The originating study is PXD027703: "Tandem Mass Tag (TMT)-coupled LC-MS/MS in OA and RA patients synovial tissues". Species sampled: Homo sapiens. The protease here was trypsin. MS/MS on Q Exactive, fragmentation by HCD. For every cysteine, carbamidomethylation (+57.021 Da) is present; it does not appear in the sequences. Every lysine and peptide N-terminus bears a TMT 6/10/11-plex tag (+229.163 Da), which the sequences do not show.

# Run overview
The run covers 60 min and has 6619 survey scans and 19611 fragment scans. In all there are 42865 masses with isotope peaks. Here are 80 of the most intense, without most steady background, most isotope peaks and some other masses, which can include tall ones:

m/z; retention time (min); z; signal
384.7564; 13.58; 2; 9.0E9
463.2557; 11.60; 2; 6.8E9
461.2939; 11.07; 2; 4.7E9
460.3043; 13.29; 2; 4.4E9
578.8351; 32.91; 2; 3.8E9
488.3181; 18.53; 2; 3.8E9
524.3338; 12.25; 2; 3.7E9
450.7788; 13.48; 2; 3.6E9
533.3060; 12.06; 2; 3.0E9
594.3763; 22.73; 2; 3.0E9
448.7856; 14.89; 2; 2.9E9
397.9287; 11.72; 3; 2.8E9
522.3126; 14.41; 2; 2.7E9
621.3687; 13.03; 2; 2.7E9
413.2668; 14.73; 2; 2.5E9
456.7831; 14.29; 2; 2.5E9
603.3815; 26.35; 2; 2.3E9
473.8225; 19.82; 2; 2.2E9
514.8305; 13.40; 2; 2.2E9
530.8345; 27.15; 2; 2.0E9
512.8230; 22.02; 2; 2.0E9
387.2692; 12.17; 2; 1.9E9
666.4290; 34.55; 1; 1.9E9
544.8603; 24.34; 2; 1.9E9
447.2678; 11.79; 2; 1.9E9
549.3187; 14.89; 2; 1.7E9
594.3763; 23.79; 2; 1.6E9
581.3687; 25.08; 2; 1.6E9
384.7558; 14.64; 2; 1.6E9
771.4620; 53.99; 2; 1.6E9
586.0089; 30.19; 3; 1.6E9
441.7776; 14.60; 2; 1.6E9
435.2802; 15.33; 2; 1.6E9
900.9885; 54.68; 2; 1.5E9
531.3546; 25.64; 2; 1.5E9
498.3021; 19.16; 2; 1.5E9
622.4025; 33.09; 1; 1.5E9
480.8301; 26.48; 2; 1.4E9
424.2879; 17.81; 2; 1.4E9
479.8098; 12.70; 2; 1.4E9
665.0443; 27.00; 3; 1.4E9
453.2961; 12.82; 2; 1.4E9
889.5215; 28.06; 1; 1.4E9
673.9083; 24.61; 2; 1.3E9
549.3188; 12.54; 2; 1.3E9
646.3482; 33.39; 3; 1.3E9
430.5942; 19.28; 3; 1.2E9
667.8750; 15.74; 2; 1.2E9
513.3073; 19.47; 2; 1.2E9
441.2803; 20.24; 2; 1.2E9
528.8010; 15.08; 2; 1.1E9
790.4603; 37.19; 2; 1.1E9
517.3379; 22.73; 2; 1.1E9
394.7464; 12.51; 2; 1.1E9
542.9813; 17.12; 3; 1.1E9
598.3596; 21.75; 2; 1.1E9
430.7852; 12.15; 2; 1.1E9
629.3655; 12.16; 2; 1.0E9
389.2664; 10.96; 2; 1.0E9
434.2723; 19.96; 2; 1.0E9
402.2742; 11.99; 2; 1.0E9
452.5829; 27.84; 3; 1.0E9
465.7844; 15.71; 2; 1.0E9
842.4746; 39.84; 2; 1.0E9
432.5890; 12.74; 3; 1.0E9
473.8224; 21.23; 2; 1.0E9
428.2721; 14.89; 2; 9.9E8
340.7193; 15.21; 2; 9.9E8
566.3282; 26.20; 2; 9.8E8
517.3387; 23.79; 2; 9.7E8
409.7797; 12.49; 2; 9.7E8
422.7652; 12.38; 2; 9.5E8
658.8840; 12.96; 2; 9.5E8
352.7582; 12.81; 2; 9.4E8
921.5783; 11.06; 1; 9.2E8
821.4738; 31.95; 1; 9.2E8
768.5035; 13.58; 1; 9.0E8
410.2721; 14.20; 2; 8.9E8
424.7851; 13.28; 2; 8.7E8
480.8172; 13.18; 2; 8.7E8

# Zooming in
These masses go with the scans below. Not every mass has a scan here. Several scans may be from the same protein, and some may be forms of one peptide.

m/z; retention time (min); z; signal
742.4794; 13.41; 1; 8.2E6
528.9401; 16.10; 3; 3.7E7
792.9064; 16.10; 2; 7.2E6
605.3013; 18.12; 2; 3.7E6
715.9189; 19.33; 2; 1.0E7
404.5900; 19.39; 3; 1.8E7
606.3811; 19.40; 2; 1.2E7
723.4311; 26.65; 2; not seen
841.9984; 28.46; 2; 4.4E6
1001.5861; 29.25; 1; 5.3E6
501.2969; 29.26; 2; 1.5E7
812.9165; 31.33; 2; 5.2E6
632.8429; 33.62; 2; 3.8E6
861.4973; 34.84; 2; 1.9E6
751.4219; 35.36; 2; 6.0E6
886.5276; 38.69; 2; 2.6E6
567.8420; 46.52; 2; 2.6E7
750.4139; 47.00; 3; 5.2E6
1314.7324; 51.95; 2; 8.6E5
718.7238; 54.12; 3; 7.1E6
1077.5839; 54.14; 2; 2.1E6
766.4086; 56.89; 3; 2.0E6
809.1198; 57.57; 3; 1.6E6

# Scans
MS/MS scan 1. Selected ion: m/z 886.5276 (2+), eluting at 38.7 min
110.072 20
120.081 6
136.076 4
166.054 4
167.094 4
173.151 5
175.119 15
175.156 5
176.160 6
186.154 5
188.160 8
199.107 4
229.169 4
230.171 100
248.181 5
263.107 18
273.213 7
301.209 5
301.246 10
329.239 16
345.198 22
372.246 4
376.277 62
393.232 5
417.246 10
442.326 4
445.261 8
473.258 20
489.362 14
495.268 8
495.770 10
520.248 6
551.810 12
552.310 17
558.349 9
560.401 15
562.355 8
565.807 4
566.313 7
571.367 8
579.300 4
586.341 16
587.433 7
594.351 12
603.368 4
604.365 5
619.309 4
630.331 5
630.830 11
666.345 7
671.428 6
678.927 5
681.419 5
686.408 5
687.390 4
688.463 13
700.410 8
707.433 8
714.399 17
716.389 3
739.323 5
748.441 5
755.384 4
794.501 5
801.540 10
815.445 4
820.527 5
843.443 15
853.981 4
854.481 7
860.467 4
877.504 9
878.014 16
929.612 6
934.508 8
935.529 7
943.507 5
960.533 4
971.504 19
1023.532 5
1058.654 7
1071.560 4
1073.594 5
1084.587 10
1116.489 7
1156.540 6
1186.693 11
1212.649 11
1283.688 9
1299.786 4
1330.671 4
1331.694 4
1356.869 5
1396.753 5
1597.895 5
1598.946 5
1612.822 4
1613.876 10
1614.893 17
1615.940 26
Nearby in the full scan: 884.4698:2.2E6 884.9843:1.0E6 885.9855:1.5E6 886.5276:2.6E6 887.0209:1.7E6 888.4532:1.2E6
Proposed sequence: DQLQEQLQALK (0.90)
Protein: Nuclear mitotic apparatus protein 1 (NUMA1, Q14980)
Peak identities: 230.171 = tag ion, 345.198 = b1, 376.277 = y1, 445.261 = a2, 473.258 = b2, 489.362 = y2, 558.349 = a3, 560.401 = y3, 586.341 = b3, 671.428 = y4-NH3, 686.408 = a4, 688.463 = y4, 714.399 = b4, 801.540 = y5, 815.445 = a5, 843.443 = b5, 878.014 = parent-NH3++, 929.612 = y6, 943.507 = a6, 971.504 = b6, 1058.654 = y7, 1084.587 = b7, 1186.693 = y8, 1212.649 = b8, 1283.688 = b9, 1299.786 = y9, 1396.753 = b10

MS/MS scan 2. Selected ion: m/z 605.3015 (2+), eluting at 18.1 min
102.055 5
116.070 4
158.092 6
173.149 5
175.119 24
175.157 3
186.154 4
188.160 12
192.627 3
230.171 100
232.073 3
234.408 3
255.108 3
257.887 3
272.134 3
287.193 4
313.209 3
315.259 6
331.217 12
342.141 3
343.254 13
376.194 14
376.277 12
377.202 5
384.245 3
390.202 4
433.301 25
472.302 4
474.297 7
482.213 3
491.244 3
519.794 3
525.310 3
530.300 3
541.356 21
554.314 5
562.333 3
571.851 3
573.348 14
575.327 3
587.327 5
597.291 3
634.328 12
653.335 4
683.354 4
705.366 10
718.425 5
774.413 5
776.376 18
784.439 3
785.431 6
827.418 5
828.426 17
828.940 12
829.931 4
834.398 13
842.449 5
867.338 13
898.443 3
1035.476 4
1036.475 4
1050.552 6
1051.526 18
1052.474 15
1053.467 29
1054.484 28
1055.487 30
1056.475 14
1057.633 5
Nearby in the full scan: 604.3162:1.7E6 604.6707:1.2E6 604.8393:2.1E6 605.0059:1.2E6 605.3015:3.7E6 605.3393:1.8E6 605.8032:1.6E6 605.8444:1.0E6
Proposed sequence: LMCAESNR (0.98)
Protein: Complement factor D (CFD, P00746)
Peak identities: 102.055 = imm(E), 158.092 = y1-NH3, 175.119 = y1, 230.171 = tag ion, 272.134 = y2-NH3, 315.259 = a1, 343.254 = b1, 376.194 = y3, 474.297 = b2, 634.328 = b3, 705.366 = b4, 834.398 = b5, 867.338 = y7, 1035.476 = b7, 1036.475 = b7 13C

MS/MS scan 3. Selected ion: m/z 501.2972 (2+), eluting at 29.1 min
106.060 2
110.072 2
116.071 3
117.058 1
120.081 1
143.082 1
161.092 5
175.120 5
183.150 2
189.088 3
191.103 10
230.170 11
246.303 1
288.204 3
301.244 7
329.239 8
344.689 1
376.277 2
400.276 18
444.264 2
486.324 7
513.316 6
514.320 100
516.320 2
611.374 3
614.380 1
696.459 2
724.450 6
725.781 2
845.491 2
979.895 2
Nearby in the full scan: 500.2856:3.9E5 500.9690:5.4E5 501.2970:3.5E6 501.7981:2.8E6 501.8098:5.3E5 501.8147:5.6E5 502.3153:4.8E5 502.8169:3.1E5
Proposed sequence: VANPLSTA (0.95)
Protein: Angiotensinogen (AGT, P01019)
Peak identities: 161.092 = int ST-CO, 189.088 = int ST, 191.103 = y2, 230.170 = tag ion, 301.244 = a1, 329.239 = b1, 400.276 = b2, 486.324 = a3, 514.320 = b3, 611.374 = b4, 696.459 = a5, 724.450 = b5

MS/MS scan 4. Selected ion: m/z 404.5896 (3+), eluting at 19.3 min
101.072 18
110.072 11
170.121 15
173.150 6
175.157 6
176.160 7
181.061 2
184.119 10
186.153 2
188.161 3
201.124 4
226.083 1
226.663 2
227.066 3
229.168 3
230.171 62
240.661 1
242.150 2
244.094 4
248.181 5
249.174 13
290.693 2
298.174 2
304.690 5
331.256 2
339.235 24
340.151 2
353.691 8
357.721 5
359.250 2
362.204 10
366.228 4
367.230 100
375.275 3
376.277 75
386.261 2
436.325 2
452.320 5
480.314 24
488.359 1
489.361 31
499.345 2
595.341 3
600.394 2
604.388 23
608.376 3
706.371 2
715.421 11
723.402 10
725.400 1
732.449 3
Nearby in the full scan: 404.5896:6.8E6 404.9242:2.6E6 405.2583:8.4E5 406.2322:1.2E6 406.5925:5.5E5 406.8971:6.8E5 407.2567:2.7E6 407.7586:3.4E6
Proposed sequence: HLGN(+0.98)AIK (0.40); HLGAN(+0.98)IK (0.30)
Two adjacent residues could be the other way round.
Protein: Nuclear pore complex protein Nup88 (NUP88, Q99567), if the peptide is right
Peak identities, taking the likeliest candidate: 110.072 = imm(H), 184.119 = b1++, 230.171 = tag ion, 240.661 = b2++, 244.094 = int GN(+0.98)A, 339.235 = a1, 353.691 = b5-NH3++, 359.250 = y1-NH3, 362.204 = b5++, 367.230 = b1, 376.277 = y1, 452.320 = a2, 480.314 = b2, 489.361 = y2, 706.371 = b5-NH3, 715.421 = y5-NH3, 723.402 = b5, 732.449 = y5

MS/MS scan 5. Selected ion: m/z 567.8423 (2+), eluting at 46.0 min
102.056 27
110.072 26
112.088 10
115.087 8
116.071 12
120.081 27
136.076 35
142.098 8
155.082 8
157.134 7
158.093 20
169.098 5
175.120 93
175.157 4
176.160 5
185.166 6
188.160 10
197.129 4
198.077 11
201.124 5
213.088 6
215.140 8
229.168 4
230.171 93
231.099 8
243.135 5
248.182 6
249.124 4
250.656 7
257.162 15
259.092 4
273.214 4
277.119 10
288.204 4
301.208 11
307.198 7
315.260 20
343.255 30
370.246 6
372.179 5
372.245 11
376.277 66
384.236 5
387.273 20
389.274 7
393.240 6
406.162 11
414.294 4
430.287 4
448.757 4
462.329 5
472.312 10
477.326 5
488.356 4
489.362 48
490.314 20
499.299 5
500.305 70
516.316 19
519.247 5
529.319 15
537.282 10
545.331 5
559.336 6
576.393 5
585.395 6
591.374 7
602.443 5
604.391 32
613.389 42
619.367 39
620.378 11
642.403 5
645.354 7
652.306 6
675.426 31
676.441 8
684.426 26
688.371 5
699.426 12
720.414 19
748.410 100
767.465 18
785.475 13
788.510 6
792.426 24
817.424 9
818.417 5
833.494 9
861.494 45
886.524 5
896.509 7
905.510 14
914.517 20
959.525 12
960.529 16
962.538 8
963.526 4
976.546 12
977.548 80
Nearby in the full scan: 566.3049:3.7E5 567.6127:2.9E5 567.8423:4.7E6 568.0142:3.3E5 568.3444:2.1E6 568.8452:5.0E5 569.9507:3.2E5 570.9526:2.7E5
Proposed sequence: LFEELVR (0.99)
Protein: a variant or close relative of Pyruvate kinase PKM (PKM, P14618)
Peak identities: 102.056 = imm(E), 112.088 = imm(R-NH3), 120.081 = imm(F), 158.093 = y1-NH3, 175.120 = y1, 230.171 = tag ion, 257.162 = y2-NH3, 315.260 = a1, 343.255 = b1, 370.246 = y3-NH3, 372.179 = int EEL, 387.273 = y3, 406.162 = int FEE, 462.329 = a2, 472.312 = b2-H2O, 516.316 = y4, 519.247 = int FEEL, 591.374 = a3, 619.367 = b3, 645.354 = y5, 720.414 = a4, 748.410 = b4, 792.426 = y6, 833.494 = a5, 861.494 = b5

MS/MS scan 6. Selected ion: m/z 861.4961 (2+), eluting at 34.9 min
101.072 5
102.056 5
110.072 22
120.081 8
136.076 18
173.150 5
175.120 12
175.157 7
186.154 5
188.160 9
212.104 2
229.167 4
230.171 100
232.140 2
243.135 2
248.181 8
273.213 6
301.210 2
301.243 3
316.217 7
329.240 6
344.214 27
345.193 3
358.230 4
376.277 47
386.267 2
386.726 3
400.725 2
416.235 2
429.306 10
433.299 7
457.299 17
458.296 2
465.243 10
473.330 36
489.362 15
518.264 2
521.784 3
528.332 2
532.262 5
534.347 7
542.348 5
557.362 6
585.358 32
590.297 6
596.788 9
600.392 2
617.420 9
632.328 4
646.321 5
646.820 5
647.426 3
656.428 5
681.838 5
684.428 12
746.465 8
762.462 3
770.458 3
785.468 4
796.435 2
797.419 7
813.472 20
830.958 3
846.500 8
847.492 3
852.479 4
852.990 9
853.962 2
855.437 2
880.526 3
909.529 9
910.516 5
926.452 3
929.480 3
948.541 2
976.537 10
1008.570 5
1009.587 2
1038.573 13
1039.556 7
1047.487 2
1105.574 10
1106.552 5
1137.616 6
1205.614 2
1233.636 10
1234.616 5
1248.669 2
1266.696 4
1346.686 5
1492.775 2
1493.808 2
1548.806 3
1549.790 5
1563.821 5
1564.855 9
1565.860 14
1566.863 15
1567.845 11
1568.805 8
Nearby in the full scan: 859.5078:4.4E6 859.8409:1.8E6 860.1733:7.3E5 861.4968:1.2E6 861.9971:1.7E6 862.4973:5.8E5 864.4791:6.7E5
Proposed sequence: NLQVEYEQLK (0.99)
Protein: Utrophin (UTRN, P46939)
Peak identities: 101.072 = imm(Q), 102.056 = imm(E), 136.076 = imm(Y), 230.171 = tag ion, 316.217 = a1, 344.214 = b1, 376.277 = y1, 429.306 = a2, 457.299 = b2, 489.362 = y2, 557.362 = a3, 585.358 = b3, 600.392 = y3-NH3, 617.420 = y3, 656.428 = a4, 684.428 = b4, 746.465 = y4, 813.472 = b5, 852.990 = parent-NH3++, 909.529 = y5, 948.541 = a6, 976.537 = b6, 1038.573 = y6, 1105.574 = b7, 1233.636 = b8, 1248.669 = y8-NH3

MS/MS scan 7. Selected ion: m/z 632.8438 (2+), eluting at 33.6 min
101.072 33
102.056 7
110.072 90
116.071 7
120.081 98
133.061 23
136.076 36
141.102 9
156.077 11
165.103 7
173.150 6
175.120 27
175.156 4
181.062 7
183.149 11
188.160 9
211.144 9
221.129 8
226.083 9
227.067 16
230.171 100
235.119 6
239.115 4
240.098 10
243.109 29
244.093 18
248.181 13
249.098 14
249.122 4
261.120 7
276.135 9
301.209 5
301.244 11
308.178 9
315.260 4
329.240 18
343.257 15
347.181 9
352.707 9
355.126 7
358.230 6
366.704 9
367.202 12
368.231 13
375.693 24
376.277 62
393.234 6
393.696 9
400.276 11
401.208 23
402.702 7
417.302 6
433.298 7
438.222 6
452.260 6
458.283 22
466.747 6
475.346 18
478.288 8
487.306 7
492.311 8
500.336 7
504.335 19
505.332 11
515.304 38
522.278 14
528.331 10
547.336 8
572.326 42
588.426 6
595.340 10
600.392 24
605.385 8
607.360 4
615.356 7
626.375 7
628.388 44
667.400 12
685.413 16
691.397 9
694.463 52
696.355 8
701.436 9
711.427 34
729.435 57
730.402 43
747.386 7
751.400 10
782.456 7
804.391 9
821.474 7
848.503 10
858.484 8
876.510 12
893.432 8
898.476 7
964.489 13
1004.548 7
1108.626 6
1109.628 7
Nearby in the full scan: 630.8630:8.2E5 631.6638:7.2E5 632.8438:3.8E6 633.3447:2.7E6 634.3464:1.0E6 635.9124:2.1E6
Proposed sequence: VEGLTFQQN (0.99)
Protein: Angiotensinogen (AGT, P01019)
Peak identities: 101.072 = imm(Q), 102.056 = imm(E), 120.081 = imm(F), 133.061 = y1, 230.171 = tag ion, 243.109 = y2-H2O, 244.093 = y2-NH3, 261.120 = y2, 301.244 = a1, 329.240 = b1, 458.283 = b2, 487.306 = a3, 515.304 = b3, 600.392 = a4, 628.388 = b4, 711.427 = b5-H2O, 729.435 = b5, 876.510 = b6

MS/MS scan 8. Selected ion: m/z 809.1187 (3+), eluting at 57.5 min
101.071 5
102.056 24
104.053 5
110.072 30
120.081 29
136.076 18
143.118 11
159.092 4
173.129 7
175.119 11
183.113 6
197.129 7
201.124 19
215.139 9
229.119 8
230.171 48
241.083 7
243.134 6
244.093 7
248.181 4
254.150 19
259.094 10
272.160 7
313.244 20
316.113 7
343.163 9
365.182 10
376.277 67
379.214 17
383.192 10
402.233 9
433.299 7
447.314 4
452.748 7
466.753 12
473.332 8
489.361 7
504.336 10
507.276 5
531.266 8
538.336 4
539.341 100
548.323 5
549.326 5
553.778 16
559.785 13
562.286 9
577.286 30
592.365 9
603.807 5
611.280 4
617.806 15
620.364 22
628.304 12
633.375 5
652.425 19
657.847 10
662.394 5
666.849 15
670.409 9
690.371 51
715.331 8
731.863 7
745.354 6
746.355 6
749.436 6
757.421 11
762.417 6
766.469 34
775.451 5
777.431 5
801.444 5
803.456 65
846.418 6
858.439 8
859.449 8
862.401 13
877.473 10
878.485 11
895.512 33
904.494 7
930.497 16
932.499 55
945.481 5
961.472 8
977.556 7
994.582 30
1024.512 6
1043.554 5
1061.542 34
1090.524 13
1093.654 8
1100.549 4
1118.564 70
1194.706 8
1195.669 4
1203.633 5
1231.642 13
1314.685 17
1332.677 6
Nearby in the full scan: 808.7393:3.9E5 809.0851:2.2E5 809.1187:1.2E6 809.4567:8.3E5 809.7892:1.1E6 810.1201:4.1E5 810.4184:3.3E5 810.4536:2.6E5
Proposed sequence: MTDLLEEGITVVENIYK (0.99)
Protein: Syntaxin-binding protein 3 (STXBP3, O00186)
Peak identities: 102.056 = imm(E), 104.053 = imm(M), 136.076 = imm(Y), 173.129 = int TV-CO, 183.113 = int TV-H2O, 197.129 = int IT-H2O, 201.124 = int TV, 215.139 = int IT, 229.119 = int DL, 230.171 = tag ion, 241.083 = int EE-H2O, 243.134 = int LE, 244.093 = int EN, 254.150 = int GIT-H2O, 259.094 = int EE, 272.160 = int GIT, 316.113 = int EEG, 343.163 = int VEN, 376.277 = y1, 539.341 = y2, 577.286 = b3, 652.425 = y3, 690.371 = b4, 749.436 = y4-NH3, 766.469 = y4, 803.456 = b5, 878.485 = y5-NH3, 895.512 = y5, 932.499 = b6, 977.556 = y6-NH3, 994.582 = y6, 1061.542 = b7, 1093.654 = y7, 1100.549 = b8-H2O, 1118.564 = b8, 1194.706 = y8, 1231.642 = b9, 1314.685 = b10-H2O
Probable co-eluting peptide: YGGLHFSDQVEVFSPPGSDR, charge 3, m/z 808.40; its peaks: 175.119 = y1, 507.276 = b3, 620.364 = b4, 628.304 = y6, 757.421 = b5, 904.494 = b6, 961.472 = y9, 1090.524 = y10

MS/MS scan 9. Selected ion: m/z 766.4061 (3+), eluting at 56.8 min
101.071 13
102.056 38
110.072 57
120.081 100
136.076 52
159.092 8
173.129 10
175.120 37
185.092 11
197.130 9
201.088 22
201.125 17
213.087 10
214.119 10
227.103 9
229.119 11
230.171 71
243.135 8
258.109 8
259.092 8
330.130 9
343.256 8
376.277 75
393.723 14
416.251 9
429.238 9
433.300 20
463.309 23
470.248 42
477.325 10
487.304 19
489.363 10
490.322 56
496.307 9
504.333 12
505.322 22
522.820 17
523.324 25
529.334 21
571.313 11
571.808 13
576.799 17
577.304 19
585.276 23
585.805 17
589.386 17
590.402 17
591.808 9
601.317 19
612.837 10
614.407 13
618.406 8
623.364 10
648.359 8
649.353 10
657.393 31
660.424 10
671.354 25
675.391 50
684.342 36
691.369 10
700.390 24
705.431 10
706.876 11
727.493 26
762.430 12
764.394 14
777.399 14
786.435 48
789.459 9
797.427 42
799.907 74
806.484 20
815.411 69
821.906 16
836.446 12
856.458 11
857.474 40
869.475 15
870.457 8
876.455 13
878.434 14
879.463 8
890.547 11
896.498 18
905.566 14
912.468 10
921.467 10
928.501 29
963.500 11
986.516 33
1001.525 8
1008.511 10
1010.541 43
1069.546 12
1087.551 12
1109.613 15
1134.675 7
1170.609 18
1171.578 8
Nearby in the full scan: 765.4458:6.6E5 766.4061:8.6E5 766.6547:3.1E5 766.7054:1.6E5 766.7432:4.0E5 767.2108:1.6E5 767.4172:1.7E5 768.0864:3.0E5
Proposed sequence: WIQEAETTVNVLVDASHR (0.90)
Protein: Utrophin (UTRN, P46939)
Peak identities: 101.071 = imm(Q), 102.056 = imm(E), 110.072 = imm(H), 159.092 = imm(W), 175.120 = y1, 230.171 = tag ion, 330.130 = int EAE, 416.251 = b1, 470.248 = y4, 529.334 = b2, 585.276 = y5, 657.393 = b3, 684.342 = y6, 786.435 = b4, 797.427 = y7, 857.474 = b5, 879.463 = y8-NH3, 896.498 = y8, 986.516 = b6, 1010.541 = y9, 1069.546 = b7-H2O, 1109.613 = y10, 1170.609 = b8-H2O, 1171.578 = b8-NH3

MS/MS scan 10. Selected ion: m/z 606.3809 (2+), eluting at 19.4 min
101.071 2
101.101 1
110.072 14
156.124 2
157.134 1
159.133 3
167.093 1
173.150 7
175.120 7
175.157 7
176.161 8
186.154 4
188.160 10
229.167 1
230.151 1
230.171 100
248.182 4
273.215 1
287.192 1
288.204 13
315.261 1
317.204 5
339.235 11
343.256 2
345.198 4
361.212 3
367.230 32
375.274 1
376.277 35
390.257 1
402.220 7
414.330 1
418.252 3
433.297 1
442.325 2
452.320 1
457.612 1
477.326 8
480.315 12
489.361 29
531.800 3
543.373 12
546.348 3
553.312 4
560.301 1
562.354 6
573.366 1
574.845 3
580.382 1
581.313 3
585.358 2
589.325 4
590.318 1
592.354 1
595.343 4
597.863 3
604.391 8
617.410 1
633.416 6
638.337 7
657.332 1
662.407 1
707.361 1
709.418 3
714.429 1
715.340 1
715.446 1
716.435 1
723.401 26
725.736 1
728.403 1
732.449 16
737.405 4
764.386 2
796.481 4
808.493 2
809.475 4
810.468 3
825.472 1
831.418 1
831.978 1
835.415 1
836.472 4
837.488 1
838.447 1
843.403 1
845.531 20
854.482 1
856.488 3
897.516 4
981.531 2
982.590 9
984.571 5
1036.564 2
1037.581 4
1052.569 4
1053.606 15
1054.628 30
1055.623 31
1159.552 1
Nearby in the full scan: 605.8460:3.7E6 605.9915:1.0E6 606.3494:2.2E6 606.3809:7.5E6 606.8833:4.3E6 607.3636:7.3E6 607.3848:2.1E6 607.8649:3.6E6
Proposed sequence: HLGN(+0.98)AIK (0.75)
Protein: Nuclear pore complex protein Nup88 (NUP88, Q99567), if the peptide is right
Peak identities: 110.072 = imm(H), 230.171 = tag ion, 339.235 = a1, 367.230 = b1, 376.277 = y1, 452.320 = a2, 480.315 = b2, 489.361 = y2, 543.373 = y3-NH3, 597.863 = parent-NH3++, 723.401 = b5, 732.449 = y5, 845.531 = y6

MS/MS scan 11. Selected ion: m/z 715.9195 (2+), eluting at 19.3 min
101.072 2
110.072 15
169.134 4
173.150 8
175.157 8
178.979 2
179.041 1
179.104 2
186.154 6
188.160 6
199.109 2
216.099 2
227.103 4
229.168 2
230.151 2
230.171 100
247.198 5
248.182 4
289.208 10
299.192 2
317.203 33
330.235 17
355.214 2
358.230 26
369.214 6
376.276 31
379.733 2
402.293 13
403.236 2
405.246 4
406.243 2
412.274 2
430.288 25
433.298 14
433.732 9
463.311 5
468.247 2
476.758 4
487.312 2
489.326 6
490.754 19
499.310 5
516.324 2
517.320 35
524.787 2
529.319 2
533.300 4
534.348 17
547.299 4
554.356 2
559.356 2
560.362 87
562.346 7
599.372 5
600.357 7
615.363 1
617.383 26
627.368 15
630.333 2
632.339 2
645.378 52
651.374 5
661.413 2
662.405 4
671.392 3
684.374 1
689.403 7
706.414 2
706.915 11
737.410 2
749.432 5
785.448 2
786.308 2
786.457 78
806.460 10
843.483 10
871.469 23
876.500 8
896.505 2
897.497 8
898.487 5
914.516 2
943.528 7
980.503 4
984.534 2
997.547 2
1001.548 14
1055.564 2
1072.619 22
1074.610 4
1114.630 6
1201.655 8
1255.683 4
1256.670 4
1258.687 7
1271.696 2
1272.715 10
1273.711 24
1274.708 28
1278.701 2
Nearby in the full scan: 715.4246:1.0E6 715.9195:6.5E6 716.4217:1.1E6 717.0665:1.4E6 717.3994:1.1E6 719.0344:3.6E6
Proposed sequence: SLSQPEPSK (0.99)
Protein: Complement factor D (CFD, P00746)
Peak identities: 101.072 = imm(Q), 199.109 = int PE-CO, 216.099 = int SQ, 227.103 = int PE, 230.171 = tag ion, 289.208 = a1, 317.203 = b1, 376.276 = y1, 402.293 = a2, 412.274 = b2-H2O, 430.288 = b2, 463.311 = y2, 489.326 = a3, 499.310 = b3-H2O, 517.320 = b3, 560.362 = y3, 617.383 = a4, 627.368 = b4-H2O, 645.378 = b4, 671.392 = y4-H2O, 689.403 = y4, 706.915 = parent-H2O++, 786.457 = y5, 843.483 = a6, 871.469 = b6, 896.505 = y6-H2O, 897.497 = y6-NH3, 914.516 = y6, 1001.548 = y7, 1055.564 = b8, 1114.630 = y8

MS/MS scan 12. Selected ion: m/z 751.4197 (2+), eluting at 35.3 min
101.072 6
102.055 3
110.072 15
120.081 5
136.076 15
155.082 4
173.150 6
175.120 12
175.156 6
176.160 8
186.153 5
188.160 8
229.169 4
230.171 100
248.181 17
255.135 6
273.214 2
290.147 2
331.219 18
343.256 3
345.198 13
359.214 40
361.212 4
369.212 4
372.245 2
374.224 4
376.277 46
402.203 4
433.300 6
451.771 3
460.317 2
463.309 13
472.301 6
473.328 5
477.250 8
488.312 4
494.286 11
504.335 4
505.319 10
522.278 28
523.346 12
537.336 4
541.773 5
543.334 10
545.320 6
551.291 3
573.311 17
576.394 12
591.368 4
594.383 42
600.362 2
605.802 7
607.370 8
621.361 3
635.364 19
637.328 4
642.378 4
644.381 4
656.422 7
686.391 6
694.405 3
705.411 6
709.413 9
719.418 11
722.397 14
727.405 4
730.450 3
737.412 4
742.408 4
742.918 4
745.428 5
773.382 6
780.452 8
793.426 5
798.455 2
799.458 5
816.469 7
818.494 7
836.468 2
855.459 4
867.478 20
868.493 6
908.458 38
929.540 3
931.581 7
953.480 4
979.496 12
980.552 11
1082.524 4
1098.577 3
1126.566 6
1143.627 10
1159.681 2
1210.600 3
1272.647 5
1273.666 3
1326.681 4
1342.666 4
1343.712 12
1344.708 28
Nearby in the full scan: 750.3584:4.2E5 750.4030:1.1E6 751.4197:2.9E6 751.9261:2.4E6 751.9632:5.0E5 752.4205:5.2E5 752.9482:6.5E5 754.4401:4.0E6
Proposed sequence: EYLSADAFK (0.99)
Protein: Endoplasmic reticulum aminopeptidase 1 (ERAP1, Q9NZ08)
Peak identities: 102.055 = imm(E), 120.081 = imm(F), 136.076 = imm(Y), 230.171 = tag ion, 331.219 = a1, 359.214 = b1, 376.277 = y1, 494.286 = a2, 522.278 = b2, 523.346 = y2, 594.383 = y3, 607.370 = a3, 635.364 = b3, 709.413 = y4, 722.397 = b4, 780.452 = y5, 793.426 = b5, 867.478 = y6, 908.458 = b6, 979.496 = b7, 1098.577 = a8, 1126.566 = b8, 1143.627 = y8

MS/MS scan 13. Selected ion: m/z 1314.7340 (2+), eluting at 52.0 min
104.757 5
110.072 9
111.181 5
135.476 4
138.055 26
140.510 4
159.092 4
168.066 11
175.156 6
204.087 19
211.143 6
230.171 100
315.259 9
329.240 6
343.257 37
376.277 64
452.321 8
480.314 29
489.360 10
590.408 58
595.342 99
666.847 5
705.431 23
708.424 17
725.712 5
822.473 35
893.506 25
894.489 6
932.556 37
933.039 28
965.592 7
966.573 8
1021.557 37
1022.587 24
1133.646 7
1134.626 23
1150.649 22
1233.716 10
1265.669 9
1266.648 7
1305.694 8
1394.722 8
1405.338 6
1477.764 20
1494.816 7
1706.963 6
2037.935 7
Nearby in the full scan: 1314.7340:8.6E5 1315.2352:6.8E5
Proposed sequence: LHDINAQLVEDQGFLDTLK with an M+1 precursor (0.99)
Protein: AP-1 complex subunit beta-1 (AP1B1, Q10567)
Peak identities: 110.072 = imm(H), 230.171 = tag ion, 315.259 = a1, 343.257 = b1, 376.277 = y1, 452.321 = a2, 480.314 = b2, 489.360 = y2, 590.408 = y3, 595.342 = b3, 705.431 = y4, 708.424 = b4, 822.473 = b5, 893.506 = b6, 894.489 = y14-H2O++, 965.592 = y6, 1021.557 = b7, 1133.646 = y8-NH3, 1134.626 = b8, 1150.649 = y8, 1233.716 = b9, 1265.669 = y9, 1305.694 = parent-NH3++, 1394.722 = y10, 1477.764 = b11

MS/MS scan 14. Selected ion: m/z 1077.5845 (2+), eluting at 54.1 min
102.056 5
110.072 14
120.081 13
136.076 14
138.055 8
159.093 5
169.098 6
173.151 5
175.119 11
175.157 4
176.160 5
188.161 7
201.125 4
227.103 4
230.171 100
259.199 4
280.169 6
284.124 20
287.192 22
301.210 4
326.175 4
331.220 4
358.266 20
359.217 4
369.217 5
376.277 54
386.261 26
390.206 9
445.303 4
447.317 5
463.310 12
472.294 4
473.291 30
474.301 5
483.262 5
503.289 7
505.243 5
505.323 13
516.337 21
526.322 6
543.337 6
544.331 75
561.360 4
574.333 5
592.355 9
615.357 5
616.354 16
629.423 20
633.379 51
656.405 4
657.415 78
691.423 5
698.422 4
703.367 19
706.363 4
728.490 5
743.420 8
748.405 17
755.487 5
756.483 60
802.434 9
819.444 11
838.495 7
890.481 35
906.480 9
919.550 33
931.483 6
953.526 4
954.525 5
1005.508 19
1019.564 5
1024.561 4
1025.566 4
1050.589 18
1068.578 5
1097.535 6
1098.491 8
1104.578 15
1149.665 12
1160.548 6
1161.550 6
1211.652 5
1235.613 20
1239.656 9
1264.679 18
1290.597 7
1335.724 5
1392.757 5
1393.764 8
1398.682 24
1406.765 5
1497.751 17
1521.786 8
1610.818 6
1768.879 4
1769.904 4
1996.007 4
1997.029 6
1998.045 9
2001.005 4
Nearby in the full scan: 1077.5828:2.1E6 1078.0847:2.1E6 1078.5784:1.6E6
Proposed sequence: GVSAIVYMVDAADQEK (0.99)
Protein: ADP-ribosylation factor-like protein 8A (ARL8A, Q96BM9)
Peak identities: 102.056 = imm(E), 136.076 = imm(Y), 230.171 = tag ion, 259.199 = a1, 287.192 = b1, 358.266 = a2, 376.277 = y1, 386.261 = b2, 445.303 = a3, 473.291 = b3, 505.323 = y2, 516.337 = a4, 526.322 = b4-H2O, 544.331 = b4, 616.354 = y3-NH3, 629.423 = a5, 633.379 = y3, 657.415 = b5, 728.490 = a6, 748.405 = y4, 756.483 = b6, 819.444 = y5, 890.481 = y6, 919.550 = b7, 1005.508 = y7, 1050.589 = b8, 1068.578 = parent-H2O++, 1104.578 = y8, 1149.665 = b9, 1235.613 = y9, 1264.679 = b10, 1335.724 = b11, 1398.682 = y10, 1406.765 = b12, 1497.751 = y11, 1521.786 = b13

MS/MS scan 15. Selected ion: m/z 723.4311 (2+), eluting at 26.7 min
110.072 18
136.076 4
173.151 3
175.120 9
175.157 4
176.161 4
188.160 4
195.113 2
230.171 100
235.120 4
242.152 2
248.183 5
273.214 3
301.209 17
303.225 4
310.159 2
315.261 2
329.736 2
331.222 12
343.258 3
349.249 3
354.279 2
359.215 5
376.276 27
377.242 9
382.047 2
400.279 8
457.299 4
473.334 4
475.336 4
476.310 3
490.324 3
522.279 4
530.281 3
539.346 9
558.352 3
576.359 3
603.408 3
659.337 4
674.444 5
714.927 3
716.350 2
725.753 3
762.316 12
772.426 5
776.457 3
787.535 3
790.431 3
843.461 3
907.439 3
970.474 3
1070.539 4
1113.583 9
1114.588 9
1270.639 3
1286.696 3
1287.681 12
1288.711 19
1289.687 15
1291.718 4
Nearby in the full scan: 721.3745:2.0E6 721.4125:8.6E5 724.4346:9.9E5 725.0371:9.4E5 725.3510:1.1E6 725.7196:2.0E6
Proposed sequence: EYHLAINK (0.99)
Protein: Galactose mutarotase (GALM, Q96C23)
Peak identities: 110.072 = imm(H), 136.076 = imm(Y), 230.171 = tag ion, 331.222 = a1, 359.215 = b1, 376.276 = y1, 490.324 = y2, 522.279 = b2, 603.408 = y3, 659.337 = b3, 674.444 = y4, 714.927 = parent-NH3++, 772.426 = b4, 787.535 = y5, 843.461 = b5

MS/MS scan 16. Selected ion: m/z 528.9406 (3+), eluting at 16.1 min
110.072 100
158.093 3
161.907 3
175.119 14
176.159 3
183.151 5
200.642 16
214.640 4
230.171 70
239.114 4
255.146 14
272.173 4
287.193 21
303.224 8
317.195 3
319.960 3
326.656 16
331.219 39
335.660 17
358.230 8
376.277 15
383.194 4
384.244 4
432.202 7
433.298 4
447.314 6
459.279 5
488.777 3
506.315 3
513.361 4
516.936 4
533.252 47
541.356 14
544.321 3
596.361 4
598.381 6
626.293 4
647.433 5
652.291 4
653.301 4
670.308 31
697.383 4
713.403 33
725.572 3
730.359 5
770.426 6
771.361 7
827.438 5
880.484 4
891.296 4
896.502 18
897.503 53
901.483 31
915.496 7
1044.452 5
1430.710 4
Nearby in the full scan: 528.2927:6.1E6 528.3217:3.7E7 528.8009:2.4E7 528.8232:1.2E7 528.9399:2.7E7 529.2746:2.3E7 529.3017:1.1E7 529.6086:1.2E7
Proposed sequence: TPLGDTTHTCPR (0.99)
Protein: Immunoglobulin heavy constant gamma 3 (IGHG3, P01860)
Peak identities: 110.072 = imm(H), 158.093 = y1-NH3, 175.119 = y1, 230.171 = tag ion, 239.114 = int TH, 255.146 = y2-NH3, 272.173 = y2, 303.224 = a1, 326.656 = y5-H2O++, 331.219 = b1, 335.660 = y5++, 383.194 = int PLGD, 432.202 = y3, 513.361 = a3, 533.252 = y4, 541.356 = b3, 598.381 = b4, 652.291 = y5-H2O, 670.308 = y5, 713.403 = b5, 771.361 = y6, 897.503 = b7-H2O, 915.496 = b7, 1044.452 = y9

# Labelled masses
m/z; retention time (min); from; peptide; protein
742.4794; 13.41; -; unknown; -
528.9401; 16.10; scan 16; TPLGDTTHTCPR; IGHG3
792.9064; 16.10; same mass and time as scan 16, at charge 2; TPLGDTTHTCPR; IGHG3
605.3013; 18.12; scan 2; LMCAESNR; CFD
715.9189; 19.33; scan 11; SLSQPEPSK; CFD
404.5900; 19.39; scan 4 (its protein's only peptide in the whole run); HLGN(+0.98)AIK (only a guess); NUP88, if the peptide is right (rests on one peptide)
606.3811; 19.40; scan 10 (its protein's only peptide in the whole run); HLGN(+0.98)AIK (uncertain); NUP88, if the peptide is right (rests on one peptide)
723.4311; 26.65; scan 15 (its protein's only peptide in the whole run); EYHLAINK; GALM (rests on one peptide)
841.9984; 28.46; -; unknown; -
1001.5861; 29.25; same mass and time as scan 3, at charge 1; VANPLSTA; AGT
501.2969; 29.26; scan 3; VANPLSTA; AGT
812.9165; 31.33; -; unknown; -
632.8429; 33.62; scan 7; VEGLTFQQN; AGT
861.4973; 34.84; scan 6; NLQVEYEQLK; UTRN
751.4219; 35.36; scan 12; EYLSADAFK; ERAP1
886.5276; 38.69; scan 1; DQLQEQLQALK; NUMA1
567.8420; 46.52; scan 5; LFEELVR; a variant or close relative of PKM
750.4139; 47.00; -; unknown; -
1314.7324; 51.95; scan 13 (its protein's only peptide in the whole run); LHDINAQLVEDQGFLDTLK with an M+1 precursor; AP1B1 (rests on one peptide)
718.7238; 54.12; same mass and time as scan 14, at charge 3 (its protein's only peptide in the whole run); GVSAIVYMVDAADQEK; ARL8A (rests on one peptide)
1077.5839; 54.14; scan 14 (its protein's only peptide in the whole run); GVSAIVYMVDAADQEK; ARL8A (rests on one peptide)
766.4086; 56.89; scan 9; WIQEAETTVNVLVDASHR; UTRN
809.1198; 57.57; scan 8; MTDLLEEGITVVENIYK; STXBP3

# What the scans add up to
- Scans 2 and 11: 2 peptides of Complement factor D (CFD, P00746). These scans cover residues 84-92 and 193-200 of its 253 residues.
- Scans 3 and 7: 2 peptides of Angiotensinogen (AGT, P01019). These scans cover residues 347-355 and 469-476 of its 476 residues.
- Scans 6 and 9: 2 peptides of Utrophin (UTRN, P46939). These scans cover residues 2458-2475 and 3276-3285 of its 3433 residues.